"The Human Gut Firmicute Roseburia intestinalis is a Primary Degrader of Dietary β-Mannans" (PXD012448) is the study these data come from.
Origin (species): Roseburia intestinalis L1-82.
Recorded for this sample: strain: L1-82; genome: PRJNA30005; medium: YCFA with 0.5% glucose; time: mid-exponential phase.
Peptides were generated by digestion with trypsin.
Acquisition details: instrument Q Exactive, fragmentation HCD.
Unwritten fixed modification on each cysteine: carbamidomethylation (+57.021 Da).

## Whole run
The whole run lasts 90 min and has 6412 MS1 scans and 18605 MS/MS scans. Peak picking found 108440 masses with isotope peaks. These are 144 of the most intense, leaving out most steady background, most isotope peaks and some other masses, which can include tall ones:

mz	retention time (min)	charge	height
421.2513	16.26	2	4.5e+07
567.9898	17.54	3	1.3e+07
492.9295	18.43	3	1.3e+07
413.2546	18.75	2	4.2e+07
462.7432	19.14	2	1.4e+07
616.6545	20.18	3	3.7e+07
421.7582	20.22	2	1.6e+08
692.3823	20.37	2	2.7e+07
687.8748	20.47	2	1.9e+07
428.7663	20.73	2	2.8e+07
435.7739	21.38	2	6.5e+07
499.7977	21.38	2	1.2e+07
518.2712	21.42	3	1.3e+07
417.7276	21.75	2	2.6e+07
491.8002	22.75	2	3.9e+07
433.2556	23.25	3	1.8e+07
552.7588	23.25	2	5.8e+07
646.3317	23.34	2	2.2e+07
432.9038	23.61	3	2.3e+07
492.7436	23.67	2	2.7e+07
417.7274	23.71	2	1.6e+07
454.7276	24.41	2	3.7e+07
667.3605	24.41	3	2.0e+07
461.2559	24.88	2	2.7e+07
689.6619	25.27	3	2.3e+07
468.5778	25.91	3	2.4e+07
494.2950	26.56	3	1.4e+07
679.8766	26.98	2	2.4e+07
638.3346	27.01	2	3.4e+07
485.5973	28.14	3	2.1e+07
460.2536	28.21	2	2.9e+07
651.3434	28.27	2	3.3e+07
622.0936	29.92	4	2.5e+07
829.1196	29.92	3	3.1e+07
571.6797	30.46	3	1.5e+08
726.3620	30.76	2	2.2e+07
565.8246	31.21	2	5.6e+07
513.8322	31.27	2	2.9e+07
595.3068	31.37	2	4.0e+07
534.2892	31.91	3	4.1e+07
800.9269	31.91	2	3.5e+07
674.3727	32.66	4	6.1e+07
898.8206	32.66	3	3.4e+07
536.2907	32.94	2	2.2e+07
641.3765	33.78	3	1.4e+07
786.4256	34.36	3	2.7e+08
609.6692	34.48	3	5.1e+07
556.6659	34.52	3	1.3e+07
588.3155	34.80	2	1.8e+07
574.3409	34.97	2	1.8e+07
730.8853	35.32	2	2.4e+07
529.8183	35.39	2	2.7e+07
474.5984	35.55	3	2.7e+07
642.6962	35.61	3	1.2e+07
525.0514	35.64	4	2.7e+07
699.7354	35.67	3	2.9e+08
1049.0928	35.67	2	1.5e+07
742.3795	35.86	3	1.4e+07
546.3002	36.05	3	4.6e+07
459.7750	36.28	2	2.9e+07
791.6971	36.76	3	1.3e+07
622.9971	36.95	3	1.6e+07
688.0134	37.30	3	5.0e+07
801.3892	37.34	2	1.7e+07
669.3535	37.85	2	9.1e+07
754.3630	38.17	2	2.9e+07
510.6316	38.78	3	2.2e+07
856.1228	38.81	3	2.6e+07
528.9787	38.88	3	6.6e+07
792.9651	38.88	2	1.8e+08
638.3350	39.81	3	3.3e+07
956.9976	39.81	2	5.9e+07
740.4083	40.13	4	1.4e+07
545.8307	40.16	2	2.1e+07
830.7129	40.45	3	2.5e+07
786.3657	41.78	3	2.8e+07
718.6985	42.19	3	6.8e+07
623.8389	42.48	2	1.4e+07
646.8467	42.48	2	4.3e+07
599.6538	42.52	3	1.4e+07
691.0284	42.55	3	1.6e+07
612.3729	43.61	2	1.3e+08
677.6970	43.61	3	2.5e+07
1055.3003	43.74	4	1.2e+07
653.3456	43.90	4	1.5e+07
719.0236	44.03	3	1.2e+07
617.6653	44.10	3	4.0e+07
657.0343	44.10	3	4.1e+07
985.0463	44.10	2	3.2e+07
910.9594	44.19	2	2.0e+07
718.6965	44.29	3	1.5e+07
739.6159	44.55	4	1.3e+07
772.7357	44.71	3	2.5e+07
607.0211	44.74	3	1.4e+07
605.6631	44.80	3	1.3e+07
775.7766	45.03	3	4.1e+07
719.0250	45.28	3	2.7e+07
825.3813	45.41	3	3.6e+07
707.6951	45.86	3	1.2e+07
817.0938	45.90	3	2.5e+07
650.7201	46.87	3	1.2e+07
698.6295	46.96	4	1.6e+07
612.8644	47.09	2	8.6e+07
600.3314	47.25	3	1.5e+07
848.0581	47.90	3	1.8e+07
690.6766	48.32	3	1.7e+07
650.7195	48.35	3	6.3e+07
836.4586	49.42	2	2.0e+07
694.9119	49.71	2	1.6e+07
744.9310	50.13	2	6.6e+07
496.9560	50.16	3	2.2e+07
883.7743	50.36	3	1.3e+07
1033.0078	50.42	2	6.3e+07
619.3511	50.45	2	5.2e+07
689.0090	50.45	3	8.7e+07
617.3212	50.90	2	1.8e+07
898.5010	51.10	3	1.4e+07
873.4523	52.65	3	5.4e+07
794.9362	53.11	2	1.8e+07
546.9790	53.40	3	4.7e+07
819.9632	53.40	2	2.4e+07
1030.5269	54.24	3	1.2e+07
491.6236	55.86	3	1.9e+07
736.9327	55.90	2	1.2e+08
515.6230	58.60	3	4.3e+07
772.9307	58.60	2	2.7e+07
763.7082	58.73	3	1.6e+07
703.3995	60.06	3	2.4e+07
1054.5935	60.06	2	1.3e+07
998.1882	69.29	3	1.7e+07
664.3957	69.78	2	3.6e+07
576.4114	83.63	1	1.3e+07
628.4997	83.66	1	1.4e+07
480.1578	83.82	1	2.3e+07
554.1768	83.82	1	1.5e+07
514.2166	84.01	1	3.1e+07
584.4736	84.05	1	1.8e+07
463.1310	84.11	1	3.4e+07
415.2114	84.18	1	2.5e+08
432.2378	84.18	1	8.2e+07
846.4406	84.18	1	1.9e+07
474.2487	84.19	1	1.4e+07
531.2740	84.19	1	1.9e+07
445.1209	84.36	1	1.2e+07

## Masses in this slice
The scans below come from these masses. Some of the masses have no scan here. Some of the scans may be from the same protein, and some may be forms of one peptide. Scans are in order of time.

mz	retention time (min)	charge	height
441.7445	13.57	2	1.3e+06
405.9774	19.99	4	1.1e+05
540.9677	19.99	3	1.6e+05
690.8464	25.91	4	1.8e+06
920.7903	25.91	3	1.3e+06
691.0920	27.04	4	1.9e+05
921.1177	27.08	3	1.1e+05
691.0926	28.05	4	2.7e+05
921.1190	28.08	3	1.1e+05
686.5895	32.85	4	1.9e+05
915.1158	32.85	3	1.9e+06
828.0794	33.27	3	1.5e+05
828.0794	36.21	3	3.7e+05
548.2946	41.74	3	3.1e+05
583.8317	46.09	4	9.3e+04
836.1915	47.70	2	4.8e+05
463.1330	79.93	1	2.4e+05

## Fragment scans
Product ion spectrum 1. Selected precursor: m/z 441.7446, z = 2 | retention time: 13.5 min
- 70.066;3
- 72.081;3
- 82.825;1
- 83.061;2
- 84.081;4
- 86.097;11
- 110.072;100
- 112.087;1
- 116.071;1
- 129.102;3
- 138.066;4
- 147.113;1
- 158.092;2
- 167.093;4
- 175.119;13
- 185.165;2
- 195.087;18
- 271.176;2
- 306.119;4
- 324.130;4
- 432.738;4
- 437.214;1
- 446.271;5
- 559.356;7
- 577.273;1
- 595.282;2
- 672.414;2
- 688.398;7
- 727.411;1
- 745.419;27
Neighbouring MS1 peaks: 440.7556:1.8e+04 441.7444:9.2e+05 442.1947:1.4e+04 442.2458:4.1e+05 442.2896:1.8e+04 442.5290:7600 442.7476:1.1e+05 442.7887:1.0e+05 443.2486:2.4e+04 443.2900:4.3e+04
Rank 1: HGEISAIR
Confidence in the match: 0.99
Alternative assignments: none found
Peaks accounted for: y1 (175.119); y4 (446.271); y5 (559.356); y6 (688.398); y7 (745.419); b2 (195.087); b3 (324.130); b4 (437.214); b6 (595.282); y1-NH3 (158.092); y2-NH3 (271.176); y7-H2O (727.411); b3-H2O (306.119); b6-H2O (577.273); a2 (167.093); prec-H2O++ (432.738); L/I immonium (86.097); H immonium (110.072); R-NH3 immonium (112.087)

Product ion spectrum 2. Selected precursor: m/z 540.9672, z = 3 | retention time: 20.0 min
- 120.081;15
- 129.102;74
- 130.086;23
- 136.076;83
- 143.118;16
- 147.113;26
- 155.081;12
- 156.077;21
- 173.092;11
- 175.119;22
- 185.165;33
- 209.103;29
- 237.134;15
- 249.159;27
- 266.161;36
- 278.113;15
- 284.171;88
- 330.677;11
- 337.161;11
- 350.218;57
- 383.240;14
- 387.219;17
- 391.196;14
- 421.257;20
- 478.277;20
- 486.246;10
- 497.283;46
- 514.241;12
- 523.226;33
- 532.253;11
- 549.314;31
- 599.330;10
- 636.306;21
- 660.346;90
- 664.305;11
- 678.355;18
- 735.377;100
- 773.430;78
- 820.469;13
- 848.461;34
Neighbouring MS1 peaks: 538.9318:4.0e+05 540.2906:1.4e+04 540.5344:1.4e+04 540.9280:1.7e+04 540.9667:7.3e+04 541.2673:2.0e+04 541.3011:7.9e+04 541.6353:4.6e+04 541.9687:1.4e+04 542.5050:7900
Rank 1: VIHAGAEGILYNVHK
Confidence in the match: 0.99
Alternative assignments: none found
Peaks accounted for: y1 (147.113); y2 (284.171); y3 (383.240); y4 (497.283); y5 (660.346); y5++ (330.677); y6 (773.430); y6++ (387.219); b3 (350.218); b4 (421.257); b5 (478.277); b6 (549.314); b7 (678.355); b8 (735.377); b9 (848.461); y1-H2O (129.102); y1-NH3 (130.086); y2-H2O (266.161); a2 (185.165); a9 (820.469); internal HA (209.103); internal VH (237.134); internal YN (278.113); internal HAGA (337.161); internal LYN (391.196); internal YNVH (514.241); Y immonium (136.076)

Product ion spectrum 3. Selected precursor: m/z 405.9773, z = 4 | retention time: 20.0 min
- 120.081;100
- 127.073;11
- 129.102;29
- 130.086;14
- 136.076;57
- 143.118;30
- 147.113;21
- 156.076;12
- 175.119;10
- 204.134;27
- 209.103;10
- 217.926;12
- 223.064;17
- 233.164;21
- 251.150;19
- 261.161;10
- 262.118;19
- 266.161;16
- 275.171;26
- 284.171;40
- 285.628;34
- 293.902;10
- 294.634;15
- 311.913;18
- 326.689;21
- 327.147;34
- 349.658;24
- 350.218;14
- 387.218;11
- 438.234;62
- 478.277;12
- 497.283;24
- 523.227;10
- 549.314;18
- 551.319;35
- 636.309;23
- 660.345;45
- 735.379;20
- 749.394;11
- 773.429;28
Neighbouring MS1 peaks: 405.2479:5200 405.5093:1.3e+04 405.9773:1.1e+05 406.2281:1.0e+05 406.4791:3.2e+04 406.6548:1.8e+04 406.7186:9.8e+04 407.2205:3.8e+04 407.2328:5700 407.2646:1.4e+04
The same neutral mass as scan 2, at another charge and at about the same time. The peaks in common include that scan's b6, b8, y1, y2, y4, y5, y6 and y6++.
Rank 1: VIHAGAEGILYNVHK
Confidence in the match: 0.99
Alternative assignments: none found
Peaks accounted for: y1 (147.113); y2 (284.171); y4 (497.283); y5 (660.345); y6 (773.429); y6++ (387.218); b3 (350.218); b5 (478.277); b6 (549.314); b8 (735.379); y1-H2O (129.102); y1-NH3 (130.086); y2-H2O (266.161); Y immonium (136.076)
Apparently also in the isolation window: GGFIYAGK (2+), giving y2 (204.134); b3 (262.118); y3 (275.171); y4 (438.234); y5 (551.319)

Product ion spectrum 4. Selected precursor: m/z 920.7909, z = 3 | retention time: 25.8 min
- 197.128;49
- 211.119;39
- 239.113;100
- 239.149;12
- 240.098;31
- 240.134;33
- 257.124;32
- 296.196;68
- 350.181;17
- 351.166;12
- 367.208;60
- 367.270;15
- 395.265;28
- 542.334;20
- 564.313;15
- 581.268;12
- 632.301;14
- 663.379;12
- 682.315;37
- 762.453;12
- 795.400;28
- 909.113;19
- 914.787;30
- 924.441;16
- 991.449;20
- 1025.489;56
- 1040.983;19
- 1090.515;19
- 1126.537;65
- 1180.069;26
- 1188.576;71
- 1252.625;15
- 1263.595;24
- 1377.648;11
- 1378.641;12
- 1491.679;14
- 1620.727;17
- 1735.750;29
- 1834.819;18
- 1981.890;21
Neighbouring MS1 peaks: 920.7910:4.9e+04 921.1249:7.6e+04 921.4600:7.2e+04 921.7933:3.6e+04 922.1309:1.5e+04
Rank 1: QQKPVVVFVDENNHTTEITNYER
Confidence in the match: 0.99
Alternative assignments: none found
Peaks accounted for: y4 (581.268); y5 (682.315); y6 (795.400); y7 (924.441); y8 (1025.489); y9 (1126.537); y10 (1263.595); y10++ (632.301); y11 (1377.648); y12 (1491.679); y13 (1620.727); y14 (1735.750); y15 (1834.819); y16 (1981.890); y16++ (991.449); y17++ (1040.983); y18++ (1090.515); y20++ (1188.576); y21++ (1252.625); b2 (257.124); y20-NH3++ (1180.069); b2-H2O (239.113); b2-NH3 (240.098); b3-H2O (367.208); b5-NH3 (564.313); b6-NH3 (663.379); b7-NH3 (762.453); prec-H2O+++ (914.787); internal PV (197.128); internal PVV (296.196); internal PVVV (395.265); internal PVVVF (542.334); y11 isotope (1378.641)

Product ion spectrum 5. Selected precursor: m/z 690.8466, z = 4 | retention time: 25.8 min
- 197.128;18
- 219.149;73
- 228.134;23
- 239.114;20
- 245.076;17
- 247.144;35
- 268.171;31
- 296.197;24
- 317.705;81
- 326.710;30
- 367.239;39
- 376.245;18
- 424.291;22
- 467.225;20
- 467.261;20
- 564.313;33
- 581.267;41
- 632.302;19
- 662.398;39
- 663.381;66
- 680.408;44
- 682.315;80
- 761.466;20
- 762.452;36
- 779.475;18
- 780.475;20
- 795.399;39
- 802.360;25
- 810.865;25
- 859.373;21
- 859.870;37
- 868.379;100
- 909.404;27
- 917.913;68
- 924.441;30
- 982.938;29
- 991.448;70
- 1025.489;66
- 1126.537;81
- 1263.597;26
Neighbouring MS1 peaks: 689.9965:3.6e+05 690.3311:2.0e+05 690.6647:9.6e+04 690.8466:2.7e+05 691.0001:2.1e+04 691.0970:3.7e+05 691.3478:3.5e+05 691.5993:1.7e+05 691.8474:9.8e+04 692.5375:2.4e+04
The same neutral mass as scan 4, in a different charge state and at about the same time. Shared peaks include that scan's y5, y6, y7, y8, y9, y10, y10++ and y16++.
Rank 1: QQKPVVVFVDENNHTTEITNYER
Confidence in the match: 0.99
Alternative assignments: none found
Peaks accounted for: y3 (467.225); y4 (581.267); y5 (682.315); y6 (795.399); y7 (924.441); y8 (1025.489); y9 (1126.537); y10 (1263.597); y10++ (632.302); y13++ (810.865); y14++ (868.379); y15++ (917.913); y16++ (991.448); b6 (680.408); b7 (779.475); y13-NH3++ (802.360); y14-H2O++ (859.373); y14-NH3++ (859.870); y15-NH3++ (909.404); y16-NH3++ (982.938); b2-H2O (239.114); b5-NH3 (564.313); b6-H2O (662.398); b6-NH3 (663.381); b7-H2O (761.466); b7-NH3 (762.452); internal PV (197.128); internal VF-CO (219.149); internal DE (245.076); internal VF (247.144); internal PVV (296.197); internal KPVV (424.291)

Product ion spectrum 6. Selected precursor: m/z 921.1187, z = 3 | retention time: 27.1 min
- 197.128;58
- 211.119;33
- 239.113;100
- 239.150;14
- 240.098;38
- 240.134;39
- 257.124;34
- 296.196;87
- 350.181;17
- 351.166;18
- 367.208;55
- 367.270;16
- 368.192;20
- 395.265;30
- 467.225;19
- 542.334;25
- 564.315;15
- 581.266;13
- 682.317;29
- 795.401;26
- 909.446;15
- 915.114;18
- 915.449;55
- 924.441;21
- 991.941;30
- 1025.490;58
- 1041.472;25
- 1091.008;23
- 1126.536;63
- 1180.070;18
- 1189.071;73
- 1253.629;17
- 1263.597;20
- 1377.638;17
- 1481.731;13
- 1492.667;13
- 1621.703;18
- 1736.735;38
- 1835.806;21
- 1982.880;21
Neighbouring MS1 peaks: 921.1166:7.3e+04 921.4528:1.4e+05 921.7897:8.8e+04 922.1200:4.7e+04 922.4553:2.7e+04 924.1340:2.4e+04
Relative to scan 5, the neutral mass is about 0.98 Da heavier. Recurring here: scan 5's y3, y4, y5, y6, y7, y8, y9 and y10. Moved by the same mass, divided by the ion's charge: that scan's y16++ to 991.941.
Rank 1: QQKPVVVFVDEN[Deamidated]NHTTEITNYER
Confidence in the match: 0.85
Alternative assignments: QQKPVVVFVDENN[Deamidated]HTTEITNYER, probability 0.10
The doubt is over which residue is modified.
Peaks accounted for (best match): y3 (467.225); y4 (581.266); y5 (682.317); y6 (795.401); y7 (924.441); y8 (1025.490); y9 (1126.536); y10 (1263.597); y11 (1377.638); y12 (1492.667); y13 (1621.703); y14 (1736.735); y15 (1835.806); y16 (1982.880); y16++ (991.941); y17++ (1041.472); y18++ (1091.008); y20++ (1189.071); b2 (257.124); y20-H2O++ (1180.070); b2-H2O (239.113); b2-NH3 (240.098); b3-H2O (367.208); b3-NH3 (368.192); b5-NH3 (564.315); b13-NH3 (1481.731); prec-H2O+++ (915.114); prec-NH3+++ (915.449); internal PV (197.128); internal PVV (296.196); internal PVVV (395.265); internal PVVVF (542.334)

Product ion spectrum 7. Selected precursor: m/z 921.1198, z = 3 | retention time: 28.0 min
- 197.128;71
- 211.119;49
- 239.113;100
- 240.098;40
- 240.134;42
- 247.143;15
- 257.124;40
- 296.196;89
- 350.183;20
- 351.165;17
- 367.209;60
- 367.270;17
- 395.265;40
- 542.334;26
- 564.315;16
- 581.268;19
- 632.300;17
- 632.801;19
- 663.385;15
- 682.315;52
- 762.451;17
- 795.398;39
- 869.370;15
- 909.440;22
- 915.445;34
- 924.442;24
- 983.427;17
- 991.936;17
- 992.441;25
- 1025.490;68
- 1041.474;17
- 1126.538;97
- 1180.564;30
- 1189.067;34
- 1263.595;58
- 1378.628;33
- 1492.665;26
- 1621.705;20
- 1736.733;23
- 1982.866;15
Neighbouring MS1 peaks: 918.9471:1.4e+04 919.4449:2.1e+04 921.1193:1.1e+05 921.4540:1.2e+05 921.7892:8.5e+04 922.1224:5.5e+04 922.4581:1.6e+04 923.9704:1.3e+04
The same precursor as scan 6. A modification may sit on another residue here, which would move the fragments between the two sites. Shared peaks include scan 6's y10, y12, y13, y14, y16, y16++, y17++ and y20++.
Rank 1: QQKPVVVFVDENN[Deamidated]HTTEITNYER
Confidence in the match: 0.85
Alternative assignments: QQKPVVVFVDEN[Deamidated]NHTTEITNYER, probability 0.10
The doubt is over which residue is modified.
Peaks accounted for (best match): y4 (581.268); y5 (682.315); y6 (795.398); y7 (924.442); y8 (1025.490); y9 (1126.538); y10 (1263.595); y10++ (632.300); y11 (1378.628); y12 (1492.665); y13 (1621.705); y14 (1736.733); y16 (1982.866); y16++ (991.936); y17++ (1041.474); y20++ (1189.067); b2 (257.124); y16-NH3++ (983.427); y20-NH3++ (1180.564); b2-H2O (239.113); b2-NH3 (240.098); b3-H2O (367.209); b5-NH3 (564.315); b6-NH3 (663.385); b7-NH3 (762.451); prec-NH3+++ (915.445); internal PV (197.128); internal VF (247.143); internal PVV (296.196); internal PVVV (395.265); internal PVVVF (542.334); y10++ isotope (632.801); y16++ isotope (992.441)

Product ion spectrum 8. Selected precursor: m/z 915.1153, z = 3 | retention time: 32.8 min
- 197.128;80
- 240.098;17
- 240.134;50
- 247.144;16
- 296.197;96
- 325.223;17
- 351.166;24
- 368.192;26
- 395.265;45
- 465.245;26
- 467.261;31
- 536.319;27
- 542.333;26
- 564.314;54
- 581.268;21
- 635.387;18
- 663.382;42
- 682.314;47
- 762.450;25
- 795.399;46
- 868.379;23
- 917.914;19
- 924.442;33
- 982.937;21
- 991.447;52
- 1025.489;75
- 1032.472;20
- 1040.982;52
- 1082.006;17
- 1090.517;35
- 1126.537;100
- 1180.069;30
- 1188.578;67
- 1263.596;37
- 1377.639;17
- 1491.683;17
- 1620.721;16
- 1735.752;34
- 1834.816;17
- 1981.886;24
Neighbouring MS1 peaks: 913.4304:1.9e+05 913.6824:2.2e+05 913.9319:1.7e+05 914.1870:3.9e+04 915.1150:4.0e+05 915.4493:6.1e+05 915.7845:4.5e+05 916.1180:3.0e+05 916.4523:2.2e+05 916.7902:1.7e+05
Against scan 4, this peptide measures about 17.03 Da lighter. Shared peaks include that scan's y13, y14, y15, y16, y16++, y17++, y18++ and y20++. Shifted by that mass: that scan's b2 to 240.098.
Rank 1: [Gln->pyro-Glu]-QQKPVVVFVDENNHTTEITNYER
Confidence in the match: 0.99
Alternative assignments: none found
Peaks accounted for: y4 (581.268); y5 (682.314); y6 (795.399); y7 (924.442); y8 (1025.489); y9 (1126.537); y10 (1263.596); y11 (1377.639); y12 (1491.683); y13 (1620.721); y14 (1735.752); y14++ (868.379); y15 (1834.816); y15++ (917.914); y16 (1981.886); y16++ (991.447); y17++ (1040.982); y18++ (1090.517); y20++ (1188.578); b2 (240.098); b3 (368.192); b4 (465.245); b5 (564.314); b6 (663.382); b7 (762.450); y16-NH3++ (982.937); y17-NH3++ (1032.472); y18-NH3++ (1082.006); y20-NH3++ (1180.069); b3-NH3 (351.166); a5 (536.319); a6 (635.387); internal PV (197.128); internal VF (247.144); internal PVV (296.197); internal KPV (325.223); internal PVVV (395.265); internal PVVVF (542.333)

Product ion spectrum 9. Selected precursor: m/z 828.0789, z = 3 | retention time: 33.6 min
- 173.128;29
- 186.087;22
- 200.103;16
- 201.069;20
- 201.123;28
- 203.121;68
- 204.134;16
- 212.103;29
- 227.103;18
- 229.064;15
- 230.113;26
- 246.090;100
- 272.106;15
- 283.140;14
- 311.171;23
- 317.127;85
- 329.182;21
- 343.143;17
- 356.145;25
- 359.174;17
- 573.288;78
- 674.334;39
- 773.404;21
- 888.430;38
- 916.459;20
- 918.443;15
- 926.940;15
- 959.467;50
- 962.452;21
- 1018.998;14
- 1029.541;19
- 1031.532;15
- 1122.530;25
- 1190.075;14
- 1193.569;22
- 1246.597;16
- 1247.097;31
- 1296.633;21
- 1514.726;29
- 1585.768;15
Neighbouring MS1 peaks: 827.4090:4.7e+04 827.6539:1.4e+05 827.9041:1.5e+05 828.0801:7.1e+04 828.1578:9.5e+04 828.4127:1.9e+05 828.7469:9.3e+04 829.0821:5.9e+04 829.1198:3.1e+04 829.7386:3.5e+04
Rank 1: MVQTNDKVIIM[Oxidation]AYADVTPEEAK
Confidence in the match: 0.90
Alternative assignments: none found
Peaks accounted for: y5 (573.288); y6 (674.334); y7 (773.404); y8 (888.430); y9 (959.467); y10 (1122.530); y11 (1193.569); b3 (359.174); b8 (916.459); b9 (1029.541); y2-NH3 (201.123); y3-H2O (329.182); a2 (203.121); internal PEE (356.145)

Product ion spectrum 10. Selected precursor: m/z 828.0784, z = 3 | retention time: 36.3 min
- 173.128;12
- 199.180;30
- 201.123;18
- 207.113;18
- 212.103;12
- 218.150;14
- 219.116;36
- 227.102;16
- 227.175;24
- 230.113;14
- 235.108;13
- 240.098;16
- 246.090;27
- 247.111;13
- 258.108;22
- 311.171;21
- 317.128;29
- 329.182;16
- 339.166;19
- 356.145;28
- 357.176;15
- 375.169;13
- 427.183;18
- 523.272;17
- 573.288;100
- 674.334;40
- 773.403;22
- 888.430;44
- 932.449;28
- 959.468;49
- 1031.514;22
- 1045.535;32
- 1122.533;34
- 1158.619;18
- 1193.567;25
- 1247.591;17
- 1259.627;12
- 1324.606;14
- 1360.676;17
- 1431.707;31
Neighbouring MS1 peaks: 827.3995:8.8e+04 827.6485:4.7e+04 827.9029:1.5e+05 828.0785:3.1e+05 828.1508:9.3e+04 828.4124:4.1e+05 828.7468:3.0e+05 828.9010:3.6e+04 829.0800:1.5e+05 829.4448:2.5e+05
The same precursor as scan 9, but 3 min later. A modification may sit on another residue here, which would move the fragments between the two sites. The peaks in common include scan 9's y5, y6, y7, y8, y9, y10 and y11.
Rank 1: M[Oxidation]VQTNDKVIIMAYADVTPEEAK
Confidence in the match: 0.99
Alternative assignments: none found
Peaks accounted for: y2 (218.150); y5 (573.288); y6 (674.334); y7 (773.403); y8 (888.430); y9 (959.468); y10 (1122.533); y11 (1193.567); y12 (1324.606); b2 (247.111); b3 (375.169); b8 (932.449); b9 (1045.535); b9++ (523.272); b10 (1158.619); y2-NH3 (201.123); y3-H2O (329.182); b3-CH4SO (311.171); a2 (219.116); internal II-CO (199.180); internal AY-CO (207.113); internal QT-H2O (212.103); internal PE (227.102); internal II (227.175); internal QT (230.113); internal AY (235.108); internal PEE (356.145); internal PEEA (427.183)

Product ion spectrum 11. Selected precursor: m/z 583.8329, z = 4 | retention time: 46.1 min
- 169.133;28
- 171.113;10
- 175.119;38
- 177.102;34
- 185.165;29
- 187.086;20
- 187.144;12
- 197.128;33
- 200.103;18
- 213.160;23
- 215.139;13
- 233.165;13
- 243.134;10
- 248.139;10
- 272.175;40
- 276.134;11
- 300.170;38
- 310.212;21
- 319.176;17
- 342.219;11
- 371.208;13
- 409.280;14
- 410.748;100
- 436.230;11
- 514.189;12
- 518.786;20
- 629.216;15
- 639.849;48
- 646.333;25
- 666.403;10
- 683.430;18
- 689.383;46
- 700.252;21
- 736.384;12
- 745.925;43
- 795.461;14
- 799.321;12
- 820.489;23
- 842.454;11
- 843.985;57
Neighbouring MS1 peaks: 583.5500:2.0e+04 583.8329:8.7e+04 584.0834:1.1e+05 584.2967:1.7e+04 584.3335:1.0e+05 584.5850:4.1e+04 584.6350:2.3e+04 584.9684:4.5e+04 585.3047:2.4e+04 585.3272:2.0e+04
Rank 1: LWAAGFPVLVLETDHPAAIRR
Confidence in the match: 0.99
Alternative assignments: none found
Peaks accounted for: y1 (175.119); y6 (683.430); y6++ (342.219); y7 (820.489); y7++ (410.748); y9++ (518.786); y11++ (639.849); y12++ (689.383); y13++ (745.925); y14++ (795.461); y15++ (843.985); b2 (300.170); b3 (371.208); b6 (646.333); b8 (842.454); y6-NH3 (666.403); a2 (272.175); internal PV-CO (169.133); internal VL-CO (185.165); internal PV (197.128); internal AAG (200.103); internal VL (213.160); internal LE-CO (215.139); internal LE (243.134); internal AGF (276.134); internal PVL (310.212); internal PVLV (409.280)

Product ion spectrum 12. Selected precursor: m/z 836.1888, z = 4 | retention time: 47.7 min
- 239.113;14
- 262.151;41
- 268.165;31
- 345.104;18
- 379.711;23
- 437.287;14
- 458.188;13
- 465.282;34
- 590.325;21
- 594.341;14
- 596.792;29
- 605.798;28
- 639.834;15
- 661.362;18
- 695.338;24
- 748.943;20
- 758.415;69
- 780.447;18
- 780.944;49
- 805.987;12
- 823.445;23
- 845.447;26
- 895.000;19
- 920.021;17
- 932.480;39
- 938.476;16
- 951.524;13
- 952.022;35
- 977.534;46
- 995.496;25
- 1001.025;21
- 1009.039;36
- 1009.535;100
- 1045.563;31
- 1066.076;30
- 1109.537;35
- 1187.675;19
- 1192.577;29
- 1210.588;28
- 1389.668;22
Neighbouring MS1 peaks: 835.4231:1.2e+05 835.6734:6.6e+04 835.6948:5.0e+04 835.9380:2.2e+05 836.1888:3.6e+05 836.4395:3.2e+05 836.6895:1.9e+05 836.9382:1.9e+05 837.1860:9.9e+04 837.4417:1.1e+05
Rank 1: no reliable match

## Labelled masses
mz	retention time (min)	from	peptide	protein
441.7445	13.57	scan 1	HGEISAIR	panD
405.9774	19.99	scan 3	VIHAGAEGILYNVHK	Selenium-dependent molybdenum hydroxylase system protein, YqeB family (C7GB22)
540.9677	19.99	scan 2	VIHAGAEGILYNVHK	Selenium-dependent molybdenum hydroxylase system protein, YqeB family (C7GB22)
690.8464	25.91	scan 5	QQKPVVVFVDENNHTTEITNYER	panD
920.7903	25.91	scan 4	QQKPVVVFVDENNHTTEITNYER	panD
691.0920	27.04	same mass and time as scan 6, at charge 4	QQKPVVVFVDEN[Deamidated]NHTTEITNYER (site uncertain)	panD
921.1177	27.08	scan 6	QQKPVVVFVDEN[Deamidated]NHTTEITNYER (site uncertain)	panD
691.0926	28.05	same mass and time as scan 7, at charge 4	QQKPVVVFVDENN[Deamidated]HTTEITNYER (site uncertain)	panD
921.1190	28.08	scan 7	QQKPVVVFVDENN[Deamidated]HTTEITNYER (site uncertain)	panD
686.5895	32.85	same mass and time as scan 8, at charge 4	[Gln->pyro-Glu]-QQKPVVVFVDENNHTTEITNYER	panD
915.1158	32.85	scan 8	[Gln->pyro-Glu]-QQKPVVVFVDENNHTTEITNYER	panD
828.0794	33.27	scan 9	MVQTNDKVIIM[Oxidation]AYADVTPEEAK	panD
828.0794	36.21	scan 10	M[Oxidation]VQTNDKVIIMAYADVTPEEAK	panD
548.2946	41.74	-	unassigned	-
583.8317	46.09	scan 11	LWAAGFPVLVLETDHPAAIRR	Selenium-dependent molybdenum hydroxylase system protein, YqeB family (C7GB22)
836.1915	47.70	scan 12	unassigned	-
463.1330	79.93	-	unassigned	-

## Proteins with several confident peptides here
- Scans 1, 4, 5, 6, 7, 8, 9 and 10: 3 peptides of Aspartate 1-decarboxylase (panD, A0AAQ2UB08). These scans cover residues 78-130 of its 130 residues.
- Scans 2, 3 and 11: 2 peptides of Selenium-dependent molybdenum hydroxylase system protein, YqeB family (ROSINTL182_07106, C7GB22). These scans cover residues 39-59 and 188-202 of its 291 residues.